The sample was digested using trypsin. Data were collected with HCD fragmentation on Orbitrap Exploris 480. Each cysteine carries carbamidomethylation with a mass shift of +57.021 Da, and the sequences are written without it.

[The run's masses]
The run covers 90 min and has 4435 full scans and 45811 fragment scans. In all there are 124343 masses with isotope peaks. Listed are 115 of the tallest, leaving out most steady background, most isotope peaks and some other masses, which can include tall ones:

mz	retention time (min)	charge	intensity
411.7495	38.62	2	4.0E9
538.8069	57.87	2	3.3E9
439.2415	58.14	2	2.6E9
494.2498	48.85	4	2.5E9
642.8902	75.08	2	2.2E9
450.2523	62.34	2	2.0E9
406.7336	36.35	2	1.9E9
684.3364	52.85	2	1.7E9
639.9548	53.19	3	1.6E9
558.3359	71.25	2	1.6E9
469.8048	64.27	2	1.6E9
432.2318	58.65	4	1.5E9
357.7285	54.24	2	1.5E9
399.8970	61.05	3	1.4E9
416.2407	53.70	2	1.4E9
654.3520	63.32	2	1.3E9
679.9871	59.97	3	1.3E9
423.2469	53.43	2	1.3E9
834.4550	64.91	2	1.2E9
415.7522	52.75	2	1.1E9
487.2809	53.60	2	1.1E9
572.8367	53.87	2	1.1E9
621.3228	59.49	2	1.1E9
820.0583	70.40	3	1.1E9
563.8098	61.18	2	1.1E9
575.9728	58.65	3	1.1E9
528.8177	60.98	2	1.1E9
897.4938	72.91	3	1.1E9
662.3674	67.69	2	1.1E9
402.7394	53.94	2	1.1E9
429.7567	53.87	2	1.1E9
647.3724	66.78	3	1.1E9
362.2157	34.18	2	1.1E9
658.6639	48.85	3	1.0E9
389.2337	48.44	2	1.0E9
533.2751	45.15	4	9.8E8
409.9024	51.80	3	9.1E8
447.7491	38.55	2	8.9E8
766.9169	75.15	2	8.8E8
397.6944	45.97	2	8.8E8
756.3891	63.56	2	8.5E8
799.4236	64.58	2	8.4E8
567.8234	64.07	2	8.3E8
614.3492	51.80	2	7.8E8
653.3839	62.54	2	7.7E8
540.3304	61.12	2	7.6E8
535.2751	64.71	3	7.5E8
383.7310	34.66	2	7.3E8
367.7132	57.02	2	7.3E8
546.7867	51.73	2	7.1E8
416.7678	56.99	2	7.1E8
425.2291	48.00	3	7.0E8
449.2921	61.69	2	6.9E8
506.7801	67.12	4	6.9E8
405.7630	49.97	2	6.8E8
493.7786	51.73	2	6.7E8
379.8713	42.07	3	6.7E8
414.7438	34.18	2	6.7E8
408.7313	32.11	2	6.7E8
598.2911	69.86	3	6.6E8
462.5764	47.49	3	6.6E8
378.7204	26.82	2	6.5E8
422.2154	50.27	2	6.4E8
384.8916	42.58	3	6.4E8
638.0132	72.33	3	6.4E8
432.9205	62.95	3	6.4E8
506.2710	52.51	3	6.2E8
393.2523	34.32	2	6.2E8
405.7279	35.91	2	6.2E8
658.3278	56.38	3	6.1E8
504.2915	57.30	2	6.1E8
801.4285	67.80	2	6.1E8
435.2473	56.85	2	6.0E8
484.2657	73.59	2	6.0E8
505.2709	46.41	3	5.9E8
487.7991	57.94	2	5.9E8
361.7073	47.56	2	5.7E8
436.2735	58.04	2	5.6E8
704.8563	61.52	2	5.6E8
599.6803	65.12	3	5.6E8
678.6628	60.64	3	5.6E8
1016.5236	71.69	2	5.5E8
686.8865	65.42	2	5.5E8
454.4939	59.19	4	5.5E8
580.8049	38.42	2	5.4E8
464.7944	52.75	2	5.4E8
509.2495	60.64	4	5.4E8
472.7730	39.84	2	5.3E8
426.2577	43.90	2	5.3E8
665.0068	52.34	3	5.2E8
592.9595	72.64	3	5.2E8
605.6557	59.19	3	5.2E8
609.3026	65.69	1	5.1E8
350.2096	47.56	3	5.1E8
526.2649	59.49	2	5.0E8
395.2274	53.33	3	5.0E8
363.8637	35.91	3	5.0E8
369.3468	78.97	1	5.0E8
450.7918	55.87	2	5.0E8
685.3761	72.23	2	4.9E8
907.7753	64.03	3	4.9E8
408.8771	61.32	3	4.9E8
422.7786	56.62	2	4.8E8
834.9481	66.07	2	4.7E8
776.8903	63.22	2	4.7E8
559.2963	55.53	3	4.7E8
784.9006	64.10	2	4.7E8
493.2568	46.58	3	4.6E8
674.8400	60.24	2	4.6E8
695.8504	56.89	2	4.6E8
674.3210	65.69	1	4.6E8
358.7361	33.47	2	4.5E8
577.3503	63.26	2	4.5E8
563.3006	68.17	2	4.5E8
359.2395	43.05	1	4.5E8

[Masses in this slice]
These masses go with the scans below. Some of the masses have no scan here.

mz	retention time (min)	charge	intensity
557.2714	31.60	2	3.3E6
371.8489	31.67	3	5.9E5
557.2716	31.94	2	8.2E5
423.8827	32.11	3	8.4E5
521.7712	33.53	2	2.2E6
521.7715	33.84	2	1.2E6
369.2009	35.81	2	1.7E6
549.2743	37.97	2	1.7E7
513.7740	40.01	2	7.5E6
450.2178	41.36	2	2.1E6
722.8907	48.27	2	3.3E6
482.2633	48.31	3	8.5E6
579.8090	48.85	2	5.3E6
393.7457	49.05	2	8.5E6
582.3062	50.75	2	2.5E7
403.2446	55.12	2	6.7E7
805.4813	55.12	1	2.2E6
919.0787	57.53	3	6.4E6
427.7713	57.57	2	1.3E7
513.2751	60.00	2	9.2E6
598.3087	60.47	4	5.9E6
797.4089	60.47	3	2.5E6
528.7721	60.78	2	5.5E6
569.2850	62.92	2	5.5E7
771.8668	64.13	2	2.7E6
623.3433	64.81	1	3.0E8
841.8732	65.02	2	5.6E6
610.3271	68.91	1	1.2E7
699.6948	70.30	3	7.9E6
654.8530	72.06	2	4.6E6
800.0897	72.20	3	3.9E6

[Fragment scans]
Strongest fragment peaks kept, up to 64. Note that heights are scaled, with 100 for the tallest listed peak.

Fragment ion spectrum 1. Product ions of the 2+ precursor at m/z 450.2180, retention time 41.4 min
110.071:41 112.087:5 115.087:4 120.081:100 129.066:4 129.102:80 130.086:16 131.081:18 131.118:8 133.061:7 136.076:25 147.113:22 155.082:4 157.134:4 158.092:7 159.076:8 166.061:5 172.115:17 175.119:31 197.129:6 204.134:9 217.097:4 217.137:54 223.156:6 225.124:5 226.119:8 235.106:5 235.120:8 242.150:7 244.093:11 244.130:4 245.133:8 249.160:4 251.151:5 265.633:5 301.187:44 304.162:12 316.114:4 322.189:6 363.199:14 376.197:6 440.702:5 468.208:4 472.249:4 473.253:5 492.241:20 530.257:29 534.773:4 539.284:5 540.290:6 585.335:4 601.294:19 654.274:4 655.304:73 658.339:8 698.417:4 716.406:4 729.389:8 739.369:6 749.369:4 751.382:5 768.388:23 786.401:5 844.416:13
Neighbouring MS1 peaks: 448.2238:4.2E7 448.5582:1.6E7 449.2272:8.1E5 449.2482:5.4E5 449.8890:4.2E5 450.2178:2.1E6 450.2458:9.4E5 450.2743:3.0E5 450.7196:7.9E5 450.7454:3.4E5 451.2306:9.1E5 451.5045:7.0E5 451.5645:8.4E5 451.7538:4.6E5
Fragment annotation: imm R-NH3 = 112.087; imm Y = 136.076; y1-NH3 = 158.092; y1 = 175.119; a2 = 217.137; b2 = 245.133; y3 = 363.199; y4 = 492.241; y5 = 655.304; y6 = 768.388
Interpretation: MLYESTR
How sure: 0.98
Competing matches: n/a

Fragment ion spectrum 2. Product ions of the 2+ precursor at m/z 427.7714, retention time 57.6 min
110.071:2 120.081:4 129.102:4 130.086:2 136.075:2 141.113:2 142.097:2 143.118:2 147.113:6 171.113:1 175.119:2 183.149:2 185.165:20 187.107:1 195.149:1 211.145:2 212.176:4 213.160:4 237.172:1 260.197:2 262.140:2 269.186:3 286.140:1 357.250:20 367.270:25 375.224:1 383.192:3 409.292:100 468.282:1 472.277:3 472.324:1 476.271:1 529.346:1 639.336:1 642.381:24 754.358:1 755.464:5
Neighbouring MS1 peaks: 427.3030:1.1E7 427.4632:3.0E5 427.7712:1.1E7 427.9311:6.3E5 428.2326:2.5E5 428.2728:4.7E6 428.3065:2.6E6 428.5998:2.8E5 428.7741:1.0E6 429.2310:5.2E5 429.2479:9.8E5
Fragment annotation: y1-H2O = 129.102; y1-NH3 = 130.086; y1 = 147.113; a2 = 185.165; b2-H2O = 195.149; b2 = 213.160; y2 = 260.197; internal-GID = 286.140; y3 = 357.250; internal-GIDP = 383.192; y4 = 472.277; y6 = 642.381; y7 = 755.464
Interpretation: VIGIDPLK
How sure: 0.95
Competing matches: n/a

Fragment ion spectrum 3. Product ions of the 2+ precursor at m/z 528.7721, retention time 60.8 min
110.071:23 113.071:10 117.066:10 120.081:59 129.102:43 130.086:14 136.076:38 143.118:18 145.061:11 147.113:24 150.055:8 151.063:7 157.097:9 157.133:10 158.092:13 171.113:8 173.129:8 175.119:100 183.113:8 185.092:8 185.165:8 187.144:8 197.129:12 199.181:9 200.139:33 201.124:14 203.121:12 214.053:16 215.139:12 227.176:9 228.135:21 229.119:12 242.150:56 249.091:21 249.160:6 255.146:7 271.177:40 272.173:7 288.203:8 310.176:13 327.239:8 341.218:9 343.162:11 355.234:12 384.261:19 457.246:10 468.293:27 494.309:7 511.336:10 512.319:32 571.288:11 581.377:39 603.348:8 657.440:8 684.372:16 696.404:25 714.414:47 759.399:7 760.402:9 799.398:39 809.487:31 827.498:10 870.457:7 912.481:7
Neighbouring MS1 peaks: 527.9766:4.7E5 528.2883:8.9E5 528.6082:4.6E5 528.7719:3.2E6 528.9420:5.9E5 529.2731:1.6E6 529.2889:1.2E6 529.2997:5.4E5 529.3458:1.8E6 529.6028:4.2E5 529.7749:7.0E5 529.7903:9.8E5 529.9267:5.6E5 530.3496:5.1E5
Fragment annotation: a2 = 117.066; imm F = 120.081; y1-H2O = 129.102; y1-NH3 = 130.086; imm Y = 136.076; b2 = 145.061; y1 = 147.113; y2 = 310.176; internal-DLN = 343.162; y3 = 457.246; y4 = 571.288; y5 = 684.372; y6 = 799.398; y7 = 912.481
Interpretation: SGLDLNFYK
How sure: 0.99
Competing matches: n/a

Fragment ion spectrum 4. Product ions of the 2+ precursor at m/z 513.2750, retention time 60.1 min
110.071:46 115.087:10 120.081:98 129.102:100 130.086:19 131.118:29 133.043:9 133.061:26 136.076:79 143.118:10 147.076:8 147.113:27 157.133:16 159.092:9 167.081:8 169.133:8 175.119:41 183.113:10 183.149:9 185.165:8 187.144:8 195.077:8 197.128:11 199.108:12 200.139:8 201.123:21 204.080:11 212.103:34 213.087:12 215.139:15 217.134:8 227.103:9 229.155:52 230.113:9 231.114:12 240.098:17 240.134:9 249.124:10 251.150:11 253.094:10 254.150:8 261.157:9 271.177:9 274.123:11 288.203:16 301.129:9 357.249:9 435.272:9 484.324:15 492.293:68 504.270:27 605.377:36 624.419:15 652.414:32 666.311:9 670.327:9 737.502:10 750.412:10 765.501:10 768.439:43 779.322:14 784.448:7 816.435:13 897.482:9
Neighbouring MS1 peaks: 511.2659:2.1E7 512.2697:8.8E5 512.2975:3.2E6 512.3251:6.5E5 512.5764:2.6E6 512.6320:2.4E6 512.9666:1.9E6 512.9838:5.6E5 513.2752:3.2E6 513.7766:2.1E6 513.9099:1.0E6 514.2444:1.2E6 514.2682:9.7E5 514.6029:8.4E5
Fragment annotation: imm F = 120.081; imm Y = 136.076; y1 = 175.119; a2 = 230.113; b2-H2O = 240.098; y2-NH3 = 271.177; y2 = 288.203; y3 = 435.272; y4 = 492.293; precursor-H2O++ = 504.270; y5 = 605.377; y6 = 768.439; y7 = 897.482
Interpretation: QEYLGFIR
How sure: 0.99
Competing matches: n/a

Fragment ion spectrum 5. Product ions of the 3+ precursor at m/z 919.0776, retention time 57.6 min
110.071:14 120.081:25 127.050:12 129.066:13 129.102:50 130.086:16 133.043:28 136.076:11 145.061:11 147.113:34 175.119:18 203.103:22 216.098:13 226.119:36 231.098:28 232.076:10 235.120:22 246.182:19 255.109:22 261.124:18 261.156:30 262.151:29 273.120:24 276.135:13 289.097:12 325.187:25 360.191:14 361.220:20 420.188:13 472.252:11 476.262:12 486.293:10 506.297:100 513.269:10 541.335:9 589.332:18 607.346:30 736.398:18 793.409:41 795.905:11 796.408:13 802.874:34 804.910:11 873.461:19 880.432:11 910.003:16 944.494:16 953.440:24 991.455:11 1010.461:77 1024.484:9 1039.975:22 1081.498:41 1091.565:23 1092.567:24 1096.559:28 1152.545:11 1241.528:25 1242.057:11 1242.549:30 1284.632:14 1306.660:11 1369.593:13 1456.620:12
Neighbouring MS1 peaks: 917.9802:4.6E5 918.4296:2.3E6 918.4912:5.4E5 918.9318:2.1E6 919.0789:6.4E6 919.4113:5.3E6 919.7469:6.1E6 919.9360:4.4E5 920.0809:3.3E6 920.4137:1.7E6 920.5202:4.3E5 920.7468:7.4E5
Fragment annotation: imm H = 110.071; imm F = 120.081; b2-H2O = 127.050; internal-GA = 129.066; y1-H2O = 129.102; y1-NH3 = 130.086; imm C(cam) = 133.043; imm Y = 136.076; b2 = 145.061; y1 = 147.113; internal-ET-CO = 203.103; internal-SQ = 216.098; internal-ET = 231.098; internal-AC = 232.076; internal-PH = 235.120; y2 = 246.182; b3-H2O = 255.109; internal-PY = 261.124; b3 = 273.120; internal-QF = 276.135; internal-GAC = 289.097; internal-PYV = 360.191; b4 = 420.188; internal-PHLQ = 476.262; y4 = 506.297; y5-H2O = 589.332; y5 = 607.346; y7 = 793.409; y8 = 953.440; y18++ = 991.455; y9 = 1010.461; b9 = 1024.484; y19++ = 1039.975; y10 = 1081.498; b10 = 1152.545; y11 = 1241.528; y22++ = 1242.057; y22++ 13C = 1242.549; y13 = 1369.593; y14 = 1456.620
Interpretation: GSQFQEPHLQFSGACAGCGETPYVK
How sure: 0.99
Competing matches: n/a

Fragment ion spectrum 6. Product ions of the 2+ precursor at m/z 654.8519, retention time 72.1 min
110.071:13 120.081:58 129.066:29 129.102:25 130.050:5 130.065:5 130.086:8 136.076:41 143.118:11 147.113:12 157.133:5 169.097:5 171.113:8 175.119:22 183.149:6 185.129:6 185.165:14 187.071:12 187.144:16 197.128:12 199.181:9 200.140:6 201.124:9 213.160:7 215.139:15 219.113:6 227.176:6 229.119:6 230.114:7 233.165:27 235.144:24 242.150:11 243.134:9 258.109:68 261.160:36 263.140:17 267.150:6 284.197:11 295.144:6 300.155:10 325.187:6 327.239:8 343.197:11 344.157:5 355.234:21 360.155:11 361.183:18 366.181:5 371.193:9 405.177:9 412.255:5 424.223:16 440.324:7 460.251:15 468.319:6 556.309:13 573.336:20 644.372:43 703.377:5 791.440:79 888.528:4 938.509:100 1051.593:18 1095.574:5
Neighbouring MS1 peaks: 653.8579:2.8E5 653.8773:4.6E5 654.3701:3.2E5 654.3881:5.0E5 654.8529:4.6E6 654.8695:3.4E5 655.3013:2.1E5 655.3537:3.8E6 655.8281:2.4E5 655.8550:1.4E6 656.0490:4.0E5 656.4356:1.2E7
Fragment annotation: imm F = 120.081; b2 = 129.066; internal-AL-CO = 157.133; y1 = 175.119; internal-AL = 185.129; internal-LV-CO = 185.165; internal-GE = 187.071; internal-LV = 213.160; internal-EI-CO = 215.139; internal-FA = 219.113; a3 = 230.114; internal-IF-CO = 233.165; internal-EI = 243.134; b3 = 258.109; internal-IF = 261.160; internal-FF-CO = 267.150; internal-ALV = 284.197; internal-FF = 295.144; internal-GEI = 300.155; a4 = 343.197; y3-NH3 = 344.157; y3 = 361.183; internal-FFA = 366.181; b4 = 371.193; y4 = 460.251; y5-NH3 = 556.309; y5 = 573.336; y6 = 644.372; y7 = 791.440; y8 = 938.509; y9 = 1051.593
Interpretation: AGEIFFALVGER
How sure: 0.99
Competing matches: n/a

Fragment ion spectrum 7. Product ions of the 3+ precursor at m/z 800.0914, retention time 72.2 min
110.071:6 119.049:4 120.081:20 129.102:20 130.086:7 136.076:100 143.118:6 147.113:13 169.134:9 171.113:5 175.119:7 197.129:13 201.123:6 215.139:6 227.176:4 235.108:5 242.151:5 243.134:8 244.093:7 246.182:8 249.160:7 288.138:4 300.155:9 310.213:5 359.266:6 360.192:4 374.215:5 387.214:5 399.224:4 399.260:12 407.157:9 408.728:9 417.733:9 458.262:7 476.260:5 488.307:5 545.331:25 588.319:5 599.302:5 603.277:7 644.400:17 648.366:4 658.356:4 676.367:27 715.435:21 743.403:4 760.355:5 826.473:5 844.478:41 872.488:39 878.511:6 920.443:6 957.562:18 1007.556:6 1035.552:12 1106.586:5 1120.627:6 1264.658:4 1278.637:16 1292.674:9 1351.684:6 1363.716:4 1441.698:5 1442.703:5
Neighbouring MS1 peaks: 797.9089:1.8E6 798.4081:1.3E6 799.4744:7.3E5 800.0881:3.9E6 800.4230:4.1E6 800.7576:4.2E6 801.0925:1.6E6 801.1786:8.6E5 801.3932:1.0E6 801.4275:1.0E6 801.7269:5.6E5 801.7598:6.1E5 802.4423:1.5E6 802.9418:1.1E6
Fragment annotation: imm F = 120.081; y1-H2O = 129.102; y1-NH3 = 130.086; imm Y = 136.076; internal-AV-CO = 143.118; y1 = 147.113; internal-PV-CO = 169.134; internal-AV = 171.113; internal-PV = 197.129; internal-IE-CO = 215.139; internal-YA = 235.108; internal-IE = 243.134; internal-AGD = 244.093; y2 = 246.182; internal-EAV = 300.155; y3 = 359.266; internal-PVY = 360.192; b7++ = 387.214; internal-VGEI = 399.224; internal-YAGD = 407.157; y4 = 488.307; y5 = 545.331; internal-PVYAGD = 603.277; y6 = 644.400; b6-H2O = 658.356; b6 = 676.367; y7 = 715.435; y8-H2O = 826.473; y8 = 844.478; b8 = 872.488; y9 = 957.562; a9 = 1007.556; b9 = 1035.552; b10 = 1106.586; y10 = 1120.627; b12 = 1278.637; y12 = 1292.674; y13 = 1363.716; b13 = 1441.698; b13 13C = 1442.703
Interpretation: KVEFTAPVYAGDYIEAVGEIVK
How sure: 0.99
Competing matches: n/a

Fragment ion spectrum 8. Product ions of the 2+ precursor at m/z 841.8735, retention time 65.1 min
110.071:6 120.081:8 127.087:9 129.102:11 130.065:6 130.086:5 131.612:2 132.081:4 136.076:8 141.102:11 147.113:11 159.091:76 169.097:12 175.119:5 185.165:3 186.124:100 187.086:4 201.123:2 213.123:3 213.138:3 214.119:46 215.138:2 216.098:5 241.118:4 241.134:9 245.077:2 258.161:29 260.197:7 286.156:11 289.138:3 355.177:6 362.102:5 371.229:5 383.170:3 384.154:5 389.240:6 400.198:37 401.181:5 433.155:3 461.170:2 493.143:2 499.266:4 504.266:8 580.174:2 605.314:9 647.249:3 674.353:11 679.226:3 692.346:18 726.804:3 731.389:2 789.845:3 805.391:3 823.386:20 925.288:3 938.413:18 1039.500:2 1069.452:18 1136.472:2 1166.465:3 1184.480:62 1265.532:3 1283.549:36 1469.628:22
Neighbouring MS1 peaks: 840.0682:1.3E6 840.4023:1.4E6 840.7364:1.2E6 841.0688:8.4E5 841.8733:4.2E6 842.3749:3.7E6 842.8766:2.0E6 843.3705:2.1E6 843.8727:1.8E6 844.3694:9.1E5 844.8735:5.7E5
Fragment annotation: y1-H2O = 129.102; y1-NH3 = 130.086; y1 = 147.113; imm W = 159.091; a2 = 186.124; b2 = 214.119; internal-DE = 245.077; internal-VW-CO = 258.161; y2 = 260.197; internal-VW = 286.156; internal-DMD = 362.102; y3-H2O = 371.229; b3-NH3 = 383.170; y3 = 389.240; b3 = 400.198; internal-WVD = 401.181; internal-STDE = 433.155; internal-VDMD = 461.170; internal-DMDM = 493.143; b4 = 499.266; y4 = 504.266; y5 = 605.314; y6 = 692.346; y12-NH3++ = 726.804; y7 = 823.386; y8 = 938.413; y9 = 1069.452; y10-H2O = 1166.465; y10 = 1184.480; y11-H2O = 1265.532; y11 = 1283.549; y12 = 1469.628
Interpretation: NVWVDMDMSTDELK
How sure: 0.99
Competing matches: n/a

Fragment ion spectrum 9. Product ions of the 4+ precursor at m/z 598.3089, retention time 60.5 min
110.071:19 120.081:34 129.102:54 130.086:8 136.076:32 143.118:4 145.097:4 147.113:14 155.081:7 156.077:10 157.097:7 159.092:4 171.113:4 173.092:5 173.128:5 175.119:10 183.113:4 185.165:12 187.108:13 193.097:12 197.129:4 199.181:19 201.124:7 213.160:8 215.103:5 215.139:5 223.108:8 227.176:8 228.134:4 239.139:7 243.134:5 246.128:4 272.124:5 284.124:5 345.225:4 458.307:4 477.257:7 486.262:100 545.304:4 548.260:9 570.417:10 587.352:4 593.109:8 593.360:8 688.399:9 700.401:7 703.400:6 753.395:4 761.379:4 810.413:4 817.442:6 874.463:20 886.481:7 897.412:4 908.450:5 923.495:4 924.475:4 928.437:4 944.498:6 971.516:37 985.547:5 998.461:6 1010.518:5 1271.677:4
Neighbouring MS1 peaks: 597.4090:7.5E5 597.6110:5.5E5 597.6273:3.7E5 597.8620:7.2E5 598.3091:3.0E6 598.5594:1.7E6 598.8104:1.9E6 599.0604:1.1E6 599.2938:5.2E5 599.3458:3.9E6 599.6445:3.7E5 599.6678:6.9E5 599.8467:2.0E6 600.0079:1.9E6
Fragment annotation: imm H = 110.071; imm F = 120.081; a2 = 129.102; b2 = 157.097; y1 = 175.119; b3 = 272.124; y3 = 345.225; y5 = 545.304; y13++ = 753.395; y7 = 761.379; y14++ = 810.413; y8 = 908.450; y16++ = 924.475; y18++ = 1010.518; y11 = 1271.677
Interpretation: GVDVTAEVNPHHLLFTDEAVAR
How sure: 0.99
Competing matches: n/a

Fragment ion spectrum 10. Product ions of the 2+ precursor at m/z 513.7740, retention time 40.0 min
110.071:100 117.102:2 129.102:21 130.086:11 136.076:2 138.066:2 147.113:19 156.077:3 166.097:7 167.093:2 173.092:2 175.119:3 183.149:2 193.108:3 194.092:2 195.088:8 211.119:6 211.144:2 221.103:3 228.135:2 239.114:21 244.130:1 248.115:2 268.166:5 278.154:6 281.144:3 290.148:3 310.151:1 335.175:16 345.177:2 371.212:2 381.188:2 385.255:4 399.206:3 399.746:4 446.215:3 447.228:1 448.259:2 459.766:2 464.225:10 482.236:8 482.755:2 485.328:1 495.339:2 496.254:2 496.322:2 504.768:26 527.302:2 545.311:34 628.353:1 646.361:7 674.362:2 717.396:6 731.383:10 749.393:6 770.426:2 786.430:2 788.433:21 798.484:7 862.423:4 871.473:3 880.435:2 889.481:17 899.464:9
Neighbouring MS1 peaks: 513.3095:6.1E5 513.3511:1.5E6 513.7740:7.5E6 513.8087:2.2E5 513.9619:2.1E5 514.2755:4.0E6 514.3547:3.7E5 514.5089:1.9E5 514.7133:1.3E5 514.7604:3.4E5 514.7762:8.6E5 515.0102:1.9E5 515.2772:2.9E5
Fragment annotation: imm H = 110.071; y1-H2O = 129.102; y1-NH3 = 130.086; y1 = 147.113; internal-TA = 173.092; internal-PL-CO = 183.149; a2 = 211.119; internal-PL = 211.144; b2-H2O = 221.103; b2 = 239.114; internal-TAA = 244.130; internal-PLG = 268.166; y2 = 278.154; b6-H2O++ = 281.144; b6++ = 290.148; b3 = 310.151; y3 = 335.175; internal-TAAT = 345.177; b4 = 381.188; internal-PLGM = 399.206; y4 = 448.259; b5-H2O = 464.225; b5 = 482.236; precursor-H2O++ = 504.768; y5 = 545.311; y6-H2O = 628.353; y6 = 646.361; b7-H2O = 674.362; y7 = 717.396; b8-H2O = 731.383; b8 = 749.393; y8-H2O = 770.426; y8 = 788.433; b9-H2O = 862.423; y9-H2O = 871.473; b9 = 880.435; y9 = 889.481
Interpretation: HTAATPLGMK
How sure: 0.99
Competing matches: n/a

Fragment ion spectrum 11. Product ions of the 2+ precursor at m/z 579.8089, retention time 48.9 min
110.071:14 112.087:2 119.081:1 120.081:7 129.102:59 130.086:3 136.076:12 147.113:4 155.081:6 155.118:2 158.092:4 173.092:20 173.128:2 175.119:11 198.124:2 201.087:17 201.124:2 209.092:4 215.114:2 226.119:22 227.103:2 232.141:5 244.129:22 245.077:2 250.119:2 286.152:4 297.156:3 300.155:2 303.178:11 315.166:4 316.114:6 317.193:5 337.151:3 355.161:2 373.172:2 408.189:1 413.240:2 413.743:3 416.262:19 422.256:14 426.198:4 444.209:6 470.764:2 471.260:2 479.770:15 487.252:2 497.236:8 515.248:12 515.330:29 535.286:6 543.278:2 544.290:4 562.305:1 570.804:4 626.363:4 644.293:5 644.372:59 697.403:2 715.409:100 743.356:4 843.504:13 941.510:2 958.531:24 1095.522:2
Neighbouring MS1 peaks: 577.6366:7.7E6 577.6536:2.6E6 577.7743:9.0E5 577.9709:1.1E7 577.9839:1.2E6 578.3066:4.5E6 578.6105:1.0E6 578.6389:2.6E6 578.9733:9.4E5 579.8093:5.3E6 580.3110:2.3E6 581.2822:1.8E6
Fragment annotation: imm R-NH3 = 112.087; y1-NH3 = 158.092; a2 = 173.092; y1 = 175.119; b2 = 201.087; y2-NH3 = 215.114; y2 = 232.141; internal-DK = 244.129; internal-ED = 245.077; y3-NH3 = 286.152; internal-AEV = 300.155; y3 = 303.178; internal-DKA = 315.166; b3 = 316.114; internal-EDK-H2O = 355.161; internal-EDK = 373.172; internal-AEVI = 413.240; y8-NH3++ = 413.743; y4 = 416.262; y8++ = 422.256; b4-H2O = 426.198; b4 = 444.209; y9-H2O++ = 470.764; y9-NH3++ = 471.260; y9++ = 479.770; a5 = 487.252; b5-H2O = 497.236; b5 = 515.248; y5 = 515.330; y10-H2O++ = 535.286; y10++ = 544.290; precursor-H2O++ = 570.804; y6-H2O = 626.363; b6 = 644.293; y6 = 644.372; y7-H2O = 697.403; y7 = 715.409; b7 = 743.356; y8 = 843.504; y9-NH3 = 941.510; y9 = 958.531
Interpretation: AEDKAEVIAGR
How sure: 0.99
Competing matches: n/a

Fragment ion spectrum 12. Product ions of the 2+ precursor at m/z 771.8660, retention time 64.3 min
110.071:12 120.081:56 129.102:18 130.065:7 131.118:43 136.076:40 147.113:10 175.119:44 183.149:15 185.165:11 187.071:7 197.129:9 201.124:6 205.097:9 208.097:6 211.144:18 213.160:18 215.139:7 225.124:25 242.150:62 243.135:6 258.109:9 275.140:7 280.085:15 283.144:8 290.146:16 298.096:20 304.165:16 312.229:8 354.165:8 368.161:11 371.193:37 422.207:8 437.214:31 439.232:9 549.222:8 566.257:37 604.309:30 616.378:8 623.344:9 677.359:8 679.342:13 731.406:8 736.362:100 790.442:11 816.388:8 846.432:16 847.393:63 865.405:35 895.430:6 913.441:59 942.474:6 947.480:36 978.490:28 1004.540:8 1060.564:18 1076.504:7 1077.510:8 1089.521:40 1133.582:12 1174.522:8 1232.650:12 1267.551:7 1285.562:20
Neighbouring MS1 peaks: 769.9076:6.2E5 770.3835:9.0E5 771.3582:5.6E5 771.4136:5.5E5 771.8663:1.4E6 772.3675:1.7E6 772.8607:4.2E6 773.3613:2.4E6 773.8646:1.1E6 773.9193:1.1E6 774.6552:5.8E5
Fragment annotation: imm F = 120.081; a2 = 129.102; imm Y = 136.076; y1 = 147.113; b3 = 304.165; y5 = 604.309; y7 = 816.388; y8-H2O = 895.430; y8 = 913.441; y9 = 1076.504; y9 13C = 1077.510
Interpretation: VGFYYPPDPSSWK
How sure: 0.99
Competing matches: n/a

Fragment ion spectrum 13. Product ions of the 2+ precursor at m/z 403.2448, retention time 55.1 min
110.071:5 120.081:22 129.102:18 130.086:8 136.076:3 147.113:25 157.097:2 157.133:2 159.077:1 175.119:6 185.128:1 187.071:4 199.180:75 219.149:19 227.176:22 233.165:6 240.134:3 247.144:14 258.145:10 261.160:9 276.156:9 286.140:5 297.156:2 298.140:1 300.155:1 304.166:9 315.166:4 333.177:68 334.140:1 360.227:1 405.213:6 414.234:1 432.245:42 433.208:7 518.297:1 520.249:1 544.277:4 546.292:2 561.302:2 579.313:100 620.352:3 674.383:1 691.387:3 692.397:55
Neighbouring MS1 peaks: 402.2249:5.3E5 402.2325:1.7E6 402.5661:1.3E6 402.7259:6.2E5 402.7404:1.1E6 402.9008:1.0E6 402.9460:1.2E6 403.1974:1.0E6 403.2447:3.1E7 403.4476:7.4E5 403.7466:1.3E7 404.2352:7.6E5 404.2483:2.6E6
Fragment annotation: imm F = 120.081; y1-H2O = 129.102; y1-NH3 = 130.086; y1 = 147.113; internal-VG = 157.097; internal-GE-CO = 159.077; internal-GE = 187.071; a2 = 199.180; internal-FV-CO = 219.149; b2 = 227.176; internal-LF-CO = 233.165; internal-FV = 247.144; y2-H2O = 258.145; internal-LF = 261.160; y2 = 276.156; internal-VGE = 286.140; internal-FVG = 304.166; y3-H2O = 315.166; y3 = 333.177; internal-LFV = 360.227; y4-H2O = 414.234; y4 = 432.245; internal-FVGE = 433.208; y5-H2O = 561.302; y5 = 579.313; y6-H2O = 674.383; y6 = 692.397
Interpretation: ILFVGEK
How sure: 0.95
Competing matches: n/a

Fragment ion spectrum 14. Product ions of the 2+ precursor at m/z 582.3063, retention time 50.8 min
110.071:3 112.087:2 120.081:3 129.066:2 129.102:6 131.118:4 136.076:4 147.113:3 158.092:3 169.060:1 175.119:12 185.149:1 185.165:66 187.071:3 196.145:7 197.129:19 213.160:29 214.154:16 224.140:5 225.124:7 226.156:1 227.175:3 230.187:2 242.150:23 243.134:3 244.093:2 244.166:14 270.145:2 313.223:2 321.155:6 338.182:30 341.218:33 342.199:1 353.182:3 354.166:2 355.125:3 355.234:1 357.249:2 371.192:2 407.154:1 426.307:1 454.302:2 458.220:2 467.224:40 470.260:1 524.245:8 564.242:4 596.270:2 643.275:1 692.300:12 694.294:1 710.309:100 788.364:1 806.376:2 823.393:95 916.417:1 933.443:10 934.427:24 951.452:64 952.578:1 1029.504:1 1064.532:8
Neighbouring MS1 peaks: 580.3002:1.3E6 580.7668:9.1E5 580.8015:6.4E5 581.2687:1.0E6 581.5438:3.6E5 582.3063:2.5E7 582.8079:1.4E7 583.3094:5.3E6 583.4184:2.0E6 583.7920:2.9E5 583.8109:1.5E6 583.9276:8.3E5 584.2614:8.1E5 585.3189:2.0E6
Fragment annotation: imm R-NH3 = 112.087; imm Y = 136.076; y1-NH3 = 158.092; internal-EG-H2O = 169.060; y1 = 175.119; a2 = 185.165; internal-EG = 187.071; b2 = 213.160; internal-LQ-CO = 214.154; internal-IE-H2O = 225.124; internal-LQ = 242.150; internal-IE = 243.134; internal-EGG = 244.093; a3 = 313.223; y2-NH3 = 321.155; y2 = 338.182; b3 = 341.218; internal-QIE-H2O = 353.182; internal-LQI = 355.234; internal-QIE = 371.192; internal-GGEY = 407.154; a4 = 426.307; b4 = 454.302; y3 = 467.224; y4 = 524.245; y5-NH3 = 564.242; y6-H2O = 692.300; y6 = 710.309; y7 = 823.393; y8-H2O = 933.443; y8-NH3 = 934.427; y8 = 951.452; y9 = 1064.532
Interpretation: VLQIEGGEYR
How sure: 0.99
Competing matches: n/a

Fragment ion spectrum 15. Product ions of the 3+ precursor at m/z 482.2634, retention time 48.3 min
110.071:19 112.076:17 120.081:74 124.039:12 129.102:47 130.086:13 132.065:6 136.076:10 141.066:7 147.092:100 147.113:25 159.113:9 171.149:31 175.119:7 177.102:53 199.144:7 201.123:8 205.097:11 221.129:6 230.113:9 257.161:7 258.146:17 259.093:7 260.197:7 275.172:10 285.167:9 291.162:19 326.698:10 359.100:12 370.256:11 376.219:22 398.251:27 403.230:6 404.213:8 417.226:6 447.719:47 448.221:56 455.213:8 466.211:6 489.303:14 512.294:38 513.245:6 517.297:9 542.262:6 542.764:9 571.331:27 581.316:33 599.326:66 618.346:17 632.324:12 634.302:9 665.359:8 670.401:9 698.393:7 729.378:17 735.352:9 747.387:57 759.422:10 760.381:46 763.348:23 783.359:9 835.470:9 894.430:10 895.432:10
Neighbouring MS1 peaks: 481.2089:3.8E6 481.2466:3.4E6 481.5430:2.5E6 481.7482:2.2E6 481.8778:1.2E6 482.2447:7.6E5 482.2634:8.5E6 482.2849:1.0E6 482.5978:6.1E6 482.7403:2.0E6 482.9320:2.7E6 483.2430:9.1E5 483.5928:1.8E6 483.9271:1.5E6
Fragment annotation: y1-H2O = 129.102; y1-NH3 = 130.086; y1 = 147.113; y2-H2O = 257.161; y2-NH3 = 258.146; y2 = 275.172; b3 = 285.167; b6-H2O++ = 291.162; a4 = 370.256; y3 = 376.219; b4 = 398.251; y4 = 489.303; b5 = 512.294; a6 = 571.331; b6-H2O = 581.316; b6 = 599.326; y5 = 618.346; a7 = 670.401; b7 = 698.393; y6-H2O = 729.378; y6 = 747.387
Interpretation: RAGINSVEELTQK
How sure: 0.99
Competing matches: n/a

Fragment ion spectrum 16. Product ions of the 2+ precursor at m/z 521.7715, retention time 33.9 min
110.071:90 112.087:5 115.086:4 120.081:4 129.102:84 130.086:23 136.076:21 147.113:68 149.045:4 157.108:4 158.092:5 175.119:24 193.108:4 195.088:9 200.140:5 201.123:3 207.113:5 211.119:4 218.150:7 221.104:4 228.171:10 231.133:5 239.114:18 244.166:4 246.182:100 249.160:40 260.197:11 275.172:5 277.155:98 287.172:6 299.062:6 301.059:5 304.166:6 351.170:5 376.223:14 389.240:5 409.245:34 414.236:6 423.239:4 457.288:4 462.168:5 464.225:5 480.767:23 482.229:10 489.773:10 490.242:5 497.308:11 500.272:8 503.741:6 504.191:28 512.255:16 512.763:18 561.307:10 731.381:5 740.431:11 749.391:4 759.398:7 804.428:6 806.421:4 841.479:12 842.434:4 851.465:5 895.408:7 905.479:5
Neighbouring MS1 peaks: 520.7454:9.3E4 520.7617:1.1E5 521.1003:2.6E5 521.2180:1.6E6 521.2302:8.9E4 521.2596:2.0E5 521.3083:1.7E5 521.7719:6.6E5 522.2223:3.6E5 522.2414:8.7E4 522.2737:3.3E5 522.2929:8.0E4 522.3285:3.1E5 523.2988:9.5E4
Compared with scan 10, the neutral mass is about 15.99 Da heavier. The peaks in common include that scan's b2, b8 and y1. Shifted by that mass: that scan's y3 to 351.170, y5 to 561.307, y8 to 804.428, y9 to 905.479.
Fragment annotation: imm H = 110.071; y1-H2O = 129.102; y1-NH3 = 130.086; y1 = 147.113; a2 = 211.119; b2-H2O = 221.104; b2 = 239.114; y3-CH4SO = 287.172; y3 = 351.170; b5-H2O = 464.225; precursor-CH4SO++ = 489.773; y5-CH4SO = 497.308; precursor-H2O++ = 512.763; y5 = 561.307; b8-H2O = 731.381; y8-CH4SO = 740.431; b8 = 749.391; y8 = 804.428; y9-CH4SO = 841.479; y9 = 905.479
Interpretation: HTAATPLGM(ox)K
How sure: 0.99
Competing matches: n/a

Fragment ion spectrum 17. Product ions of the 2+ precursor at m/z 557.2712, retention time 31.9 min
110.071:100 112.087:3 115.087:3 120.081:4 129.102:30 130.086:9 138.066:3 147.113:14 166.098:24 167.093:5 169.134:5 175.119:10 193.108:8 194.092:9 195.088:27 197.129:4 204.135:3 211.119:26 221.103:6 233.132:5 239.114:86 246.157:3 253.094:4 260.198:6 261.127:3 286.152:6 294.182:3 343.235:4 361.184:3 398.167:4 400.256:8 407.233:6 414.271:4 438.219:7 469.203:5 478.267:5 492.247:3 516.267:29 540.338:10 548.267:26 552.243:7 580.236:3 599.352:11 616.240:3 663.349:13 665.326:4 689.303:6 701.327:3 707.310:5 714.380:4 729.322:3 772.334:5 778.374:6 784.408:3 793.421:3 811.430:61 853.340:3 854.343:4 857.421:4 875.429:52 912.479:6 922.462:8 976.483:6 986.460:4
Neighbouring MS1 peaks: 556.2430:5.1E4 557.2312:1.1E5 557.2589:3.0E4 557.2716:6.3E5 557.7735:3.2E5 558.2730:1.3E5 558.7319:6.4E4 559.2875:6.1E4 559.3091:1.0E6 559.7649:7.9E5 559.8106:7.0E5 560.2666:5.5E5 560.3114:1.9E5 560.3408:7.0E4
Fragment annotation: imm H = 110.071; y1-H2O = 129.102; y1-NH3 = 130.086; y1 = 147.113; a2 = 211.119; b2-H2O = 221.103; internal-M(ox)L-CO = 233.132; b2 = 239.114; y2 = 260.198; internal-M(ox)L = 261.127; y3-CH4SO = 343.235; internal-PDGQ = 398.167; y3 = 407.233; y4-CH4SO = 414.271; y8++ = 438.219; internal-PDGQA = 469.203; y4 = 478.267; precursor-H2O++ = 548.267; y6-CH4SO = 599.352; internal-PDGQAM(ox) = 616.240; y6 = 663.349; b7-H2O = 689.303; b7 = 707.310; y7-CH4SO = 714.380; y7 = 778.374; y8-CH4SO = 811.430; b8 = 854.343; y8-H2O = 857.421; y8 = 875.429; y9-CH4SO = 912.479; y9 = 976.483
Interpretation: HTPDGQAM(ox)LK
How sure: 0.99
Competing matches: n/a

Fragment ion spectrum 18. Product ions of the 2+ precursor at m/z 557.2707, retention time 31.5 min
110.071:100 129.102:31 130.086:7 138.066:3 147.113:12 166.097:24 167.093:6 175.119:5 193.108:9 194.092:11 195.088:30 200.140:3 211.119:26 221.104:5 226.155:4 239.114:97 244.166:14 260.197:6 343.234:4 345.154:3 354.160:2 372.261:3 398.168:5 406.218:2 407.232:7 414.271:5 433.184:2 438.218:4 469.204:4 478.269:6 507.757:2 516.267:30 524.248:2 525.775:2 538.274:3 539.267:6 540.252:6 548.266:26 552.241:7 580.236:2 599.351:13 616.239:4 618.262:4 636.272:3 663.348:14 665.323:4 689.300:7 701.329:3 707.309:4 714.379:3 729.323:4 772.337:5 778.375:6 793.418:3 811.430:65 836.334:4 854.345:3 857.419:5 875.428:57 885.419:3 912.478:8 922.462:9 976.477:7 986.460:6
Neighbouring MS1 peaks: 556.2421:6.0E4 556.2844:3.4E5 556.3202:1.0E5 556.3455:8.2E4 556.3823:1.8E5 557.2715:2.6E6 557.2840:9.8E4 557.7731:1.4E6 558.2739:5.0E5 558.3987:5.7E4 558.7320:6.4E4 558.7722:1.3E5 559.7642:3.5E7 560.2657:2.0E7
Same precursor as scan 17 and at about the same time. Shared peaks include scan 17's y2, y3, y4, y6, y7, y8, y8++ and y9.
Fragment annotation: imm H = 110.071; y1-H2O = 129.102; y1-NH3 = 130.086; y1 = 147.113; a2 = 211.119; b2-H2O = 221.104; b2 = 239.114; y2 = 260.197; y3-CH4SO = 343.234; b7-H2O++ = 345.154; b7++ = 354.160; internal-PDGQ = 398.168; y8-CH4SO++ = 406.218; y3 = 407.232; y4-CH4SO = 414.271; b4-H2O = 433.184; y8++ = 438.218; internal-PDGQA = 469.204; y4 = 478.269; precursor-H2O++ = 548.266; y6-CH4SO = 599.351; internal-PDGQAM(ox) = 616.239; b6-H2O = 618.262; b6 = 636.272; y6 = 663.348; b7-H2O = 689.300; b7 = 707.309; y7-CH4SO = 714.379; y7 = 778.375; y8-CH4SO = 811.430; b8-H2O = 836.334; b8 = 854.345; y8-H2O = 857.419; y8 = 875.428; y9-CH4SO = 912.478; y9 = 976.477
Interpretation: HTPDGQAM(ox)LK
How sure: 0.99
Competing matches: n/a

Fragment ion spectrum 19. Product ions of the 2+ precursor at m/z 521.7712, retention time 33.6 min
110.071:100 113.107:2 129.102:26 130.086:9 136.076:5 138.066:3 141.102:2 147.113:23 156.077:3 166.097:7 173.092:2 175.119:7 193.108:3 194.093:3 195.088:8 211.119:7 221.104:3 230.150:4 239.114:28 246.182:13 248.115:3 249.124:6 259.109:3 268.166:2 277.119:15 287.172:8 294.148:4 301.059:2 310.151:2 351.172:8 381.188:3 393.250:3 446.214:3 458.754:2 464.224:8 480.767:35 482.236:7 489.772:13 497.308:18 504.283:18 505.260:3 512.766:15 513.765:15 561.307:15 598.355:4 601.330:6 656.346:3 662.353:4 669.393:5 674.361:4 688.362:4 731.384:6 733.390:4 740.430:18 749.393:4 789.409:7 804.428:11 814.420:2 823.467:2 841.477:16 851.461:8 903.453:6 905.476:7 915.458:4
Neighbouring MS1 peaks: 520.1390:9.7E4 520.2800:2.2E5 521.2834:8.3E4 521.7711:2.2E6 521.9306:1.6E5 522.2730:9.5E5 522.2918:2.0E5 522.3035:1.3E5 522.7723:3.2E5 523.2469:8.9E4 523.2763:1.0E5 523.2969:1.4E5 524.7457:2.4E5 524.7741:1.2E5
Same precursor as scan 16 and at about the same time. The peaks in common include scan 16's b2, b8, y1, y3, y5, y8 and y9.
Fragment annotation: imm H = 110.071; y1-H2O = 129.102; y1-NH3 = 130.086; y1 = 147.113; internal-TA = 173.092; a2 = 211.119; b2-H2O = 221.104; y2-CH4SO = 230.150; b2 = 239.114; internal-PLG = 268.166; y2-NH3 = 277.119; y3-CH4SO = 287.172; y2 = 294.148; b3 = 310.151; y3 = 351.172; b4 = 381.188; b5-H2O = 464.224; b5 = 482.236; precursor-CH4SO++ = 489.772; y5-CH4SO = 497.308; precursor-H2O++ = 512.766; y5 = 561.307; y6-CH4SO = 598.355; y6 = 662.353; y7-CH4SO = 669.393; b7-H2O = 674.361; b8-H2O = 731.384; y7 = 733.390; y8-CH4SO = 740.430; b8 = 749.393; y8 = 804.428; y9-CH4SO = 841.477; y9 = 905.476
Interpretation: HTAATPLGM(ox)K
How sure: 0.99
Competing matches: n/a

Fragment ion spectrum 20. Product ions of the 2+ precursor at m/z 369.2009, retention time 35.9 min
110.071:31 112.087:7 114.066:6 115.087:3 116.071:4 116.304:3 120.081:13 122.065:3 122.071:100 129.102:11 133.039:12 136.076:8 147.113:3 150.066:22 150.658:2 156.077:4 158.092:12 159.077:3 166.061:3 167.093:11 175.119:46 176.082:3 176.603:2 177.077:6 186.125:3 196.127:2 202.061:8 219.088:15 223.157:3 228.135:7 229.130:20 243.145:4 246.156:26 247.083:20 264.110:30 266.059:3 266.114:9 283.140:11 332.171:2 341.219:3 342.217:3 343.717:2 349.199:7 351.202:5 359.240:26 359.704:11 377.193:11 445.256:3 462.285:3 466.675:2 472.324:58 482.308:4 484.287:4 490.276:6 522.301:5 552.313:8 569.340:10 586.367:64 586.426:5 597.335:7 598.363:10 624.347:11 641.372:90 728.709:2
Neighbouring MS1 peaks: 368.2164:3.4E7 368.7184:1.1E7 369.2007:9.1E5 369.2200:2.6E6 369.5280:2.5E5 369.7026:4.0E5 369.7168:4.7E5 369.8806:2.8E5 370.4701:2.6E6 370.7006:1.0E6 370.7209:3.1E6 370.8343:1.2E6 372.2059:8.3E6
Fragment annotation: -
Interpretation: unidentified

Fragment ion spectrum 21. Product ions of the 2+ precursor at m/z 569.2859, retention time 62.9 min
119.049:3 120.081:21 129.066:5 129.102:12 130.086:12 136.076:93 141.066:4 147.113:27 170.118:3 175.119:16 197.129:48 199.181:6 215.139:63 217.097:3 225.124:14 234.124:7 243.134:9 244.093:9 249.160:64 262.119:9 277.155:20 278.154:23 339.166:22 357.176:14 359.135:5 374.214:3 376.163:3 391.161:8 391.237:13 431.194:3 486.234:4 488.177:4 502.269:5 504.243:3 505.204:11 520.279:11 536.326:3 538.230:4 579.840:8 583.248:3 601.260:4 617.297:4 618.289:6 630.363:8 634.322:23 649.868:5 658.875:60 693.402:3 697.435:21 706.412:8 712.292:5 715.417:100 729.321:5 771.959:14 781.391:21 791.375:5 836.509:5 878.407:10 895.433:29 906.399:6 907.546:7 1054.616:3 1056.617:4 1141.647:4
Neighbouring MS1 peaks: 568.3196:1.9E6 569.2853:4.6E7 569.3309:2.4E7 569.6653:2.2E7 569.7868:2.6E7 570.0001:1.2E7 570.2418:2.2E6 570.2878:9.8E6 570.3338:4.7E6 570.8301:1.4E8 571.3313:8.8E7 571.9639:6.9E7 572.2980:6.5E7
Fragment annotation: imm F = 120.081; y1-H2O = 129.102; y1-NH3 = 130.086; y1 = 147.113; a2 = 215.139; b2-H2O = 225.124; b2 = 243.134; y2 = 278.154; b3-H2O = 339.166; b3 = 357.176; y3-NH3 = 374.214; internal-NFN = 376.163; internal-FNE = 391.161; y3 = 391.237; b4-H2O = 486.234; y4-H2O = 502.269; b4 = 504.243; internal-NFNE = 505.204; y4 = 520.279; b5-NH3 = 601.260; y5-NH3 = 617.297; b5 = 618.289; y5 = 634.322; b6-H2O = 729.321; y6 = 781.391; y7-NH3 = 878.407; y7 = 895.433
Interpretation: ELNFNELMK
How sure: 0.99
Competing matches: n/a

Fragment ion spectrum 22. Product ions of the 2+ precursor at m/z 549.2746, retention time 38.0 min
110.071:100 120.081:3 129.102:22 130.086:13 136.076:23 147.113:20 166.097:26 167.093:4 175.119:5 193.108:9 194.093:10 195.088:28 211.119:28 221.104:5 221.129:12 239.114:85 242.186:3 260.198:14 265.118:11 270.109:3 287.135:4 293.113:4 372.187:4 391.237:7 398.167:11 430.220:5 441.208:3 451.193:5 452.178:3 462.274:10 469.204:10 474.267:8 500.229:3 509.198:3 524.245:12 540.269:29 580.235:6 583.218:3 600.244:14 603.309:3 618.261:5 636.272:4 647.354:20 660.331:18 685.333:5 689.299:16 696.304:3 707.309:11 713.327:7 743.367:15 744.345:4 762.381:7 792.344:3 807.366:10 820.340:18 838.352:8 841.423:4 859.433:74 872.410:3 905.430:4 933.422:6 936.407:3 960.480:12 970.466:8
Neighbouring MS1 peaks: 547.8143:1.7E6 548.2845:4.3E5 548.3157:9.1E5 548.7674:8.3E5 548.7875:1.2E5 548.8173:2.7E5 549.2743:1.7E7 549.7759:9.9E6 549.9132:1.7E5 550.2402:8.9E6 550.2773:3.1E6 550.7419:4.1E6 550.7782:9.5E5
Against scan 18, the neutral mass is about 15.99 Da lighter. Shared peaks include scan 18's b2, b6, b7, y1 and y2. Moved by the same mass: that scan's b8 to 838.352, y3 to 391.237, y4 to 462.274, y6 to 647.354, y7 to 762.381.
Fragment annotation: imm H = 110.071; y1-H2O = 129.102; y1-NH3 = 130.086; y1 = 147.113; a2 = 211.119; b2-H2O = 221.104; b2 = 239.114; y2-H2O = 242.186; y2 = 260.198; internal-PDG = 270.109; y3 = 391.237; internal-PDGQ = 398.167; y8++ = 430.220; b4 = 451.193; y4 = 462.274; internal-PDGQA = 469.204; precursor-H2O++ = 540.269; internal-PDGQAM = 600.244; b6-H2O = 618.261; b6 = 636.272; y6 = 647.354; b7-H2O = 689.299; b7 = 707.309; y7 = 762.381; b8-H2O = 820.340; b8 = 838.352; y8-H2O = 841.423; y8 = 859.433; b9-H2O = 933.422; y9 = 960.480
Interpretation: HTPDGQAMLK
How sure: 0.99
Competing matches: n/a
Likely also present: YEM(ox)GEGIER, 2+, precursor 550.24. Ions: y1 = 175.119; b2 = 293.113; y4 = 474.267; y5 = 603.309; y6 = 660.331; y7 = 807.366; y8 = 936.407

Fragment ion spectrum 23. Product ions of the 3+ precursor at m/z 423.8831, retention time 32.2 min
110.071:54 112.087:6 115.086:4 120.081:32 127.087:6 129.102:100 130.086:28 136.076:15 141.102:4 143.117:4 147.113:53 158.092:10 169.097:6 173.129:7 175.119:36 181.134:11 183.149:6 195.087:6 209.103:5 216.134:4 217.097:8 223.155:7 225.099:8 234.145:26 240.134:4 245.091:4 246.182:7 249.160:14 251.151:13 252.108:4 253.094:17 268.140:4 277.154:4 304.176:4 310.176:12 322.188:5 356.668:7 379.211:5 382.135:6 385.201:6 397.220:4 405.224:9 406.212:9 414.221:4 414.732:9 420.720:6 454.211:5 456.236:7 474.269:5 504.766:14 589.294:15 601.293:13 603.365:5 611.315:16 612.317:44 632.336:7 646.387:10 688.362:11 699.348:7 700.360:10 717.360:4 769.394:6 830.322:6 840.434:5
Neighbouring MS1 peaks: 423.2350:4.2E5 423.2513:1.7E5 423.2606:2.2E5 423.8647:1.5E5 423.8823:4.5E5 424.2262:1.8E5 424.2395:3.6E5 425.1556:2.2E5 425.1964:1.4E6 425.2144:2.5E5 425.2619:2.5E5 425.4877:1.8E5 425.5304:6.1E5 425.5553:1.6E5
Fragment annotation: imm H = 110.071; imm R-NH3 = 112.087; imm F = 120.081; y1-NH3 = 158.092; y1 = 175.119; internal-PAA = 240.134; b2-NH3 = 245.091; y6++ = 385.201; y7++ = 420.720; y8++ = 456.236; y9++ = 504.766; y5 = 632.336; y6 = 769.394; y7 = 840.434
Interpretation: FNPAAHEEAKR
How sure: 0.99
Competing matches: n/a

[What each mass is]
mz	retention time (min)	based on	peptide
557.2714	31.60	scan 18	HTPDGQAM(ox)LK
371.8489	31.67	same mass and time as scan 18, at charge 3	HTPDGQAM(ox)LK
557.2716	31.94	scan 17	HTPDGQAM(ox)LK
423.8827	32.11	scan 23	FNPAAHEEAKR
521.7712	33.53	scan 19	HTAATPLGM(ox)K
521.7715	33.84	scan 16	HTAATPLGM(ox)K
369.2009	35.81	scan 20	no label
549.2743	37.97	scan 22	HTPDGQAMLK
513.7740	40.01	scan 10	HTAATPLGMK
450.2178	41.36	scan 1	MLYESTR
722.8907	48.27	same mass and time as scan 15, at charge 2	RAGINSVEELTQK
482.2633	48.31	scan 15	RAGINSVEELTQK
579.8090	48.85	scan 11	AEDKAEVIAGR
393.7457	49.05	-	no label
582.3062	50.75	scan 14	VLQIEGGEYR
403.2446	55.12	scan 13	ILFVGEK
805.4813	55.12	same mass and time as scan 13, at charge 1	ILFVGEK
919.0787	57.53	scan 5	GSQFQEPHLQFSGACAGCGETPYVK
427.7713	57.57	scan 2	VIGIDPLK
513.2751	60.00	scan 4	QEYLGFIR
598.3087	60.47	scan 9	GVDVTAEVNPHHLLFTDEAVAR
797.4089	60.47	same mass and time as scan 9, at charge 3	GVDVTAEVNPHHLLFTDEAVAR
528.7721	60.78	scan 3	SGLDLNFYK
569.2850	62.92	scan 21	ELNFNELMK
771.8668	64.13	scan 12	VGFYYPPDPSSWK
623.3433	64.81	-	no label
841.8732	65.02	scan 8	NVWVDMDMSTDELK
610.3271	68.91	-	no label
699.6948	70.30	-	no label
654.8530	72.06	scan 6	AGEIFFALVGER
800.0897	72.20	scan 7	KVEFTAPVYAGDYIEAVGEIVK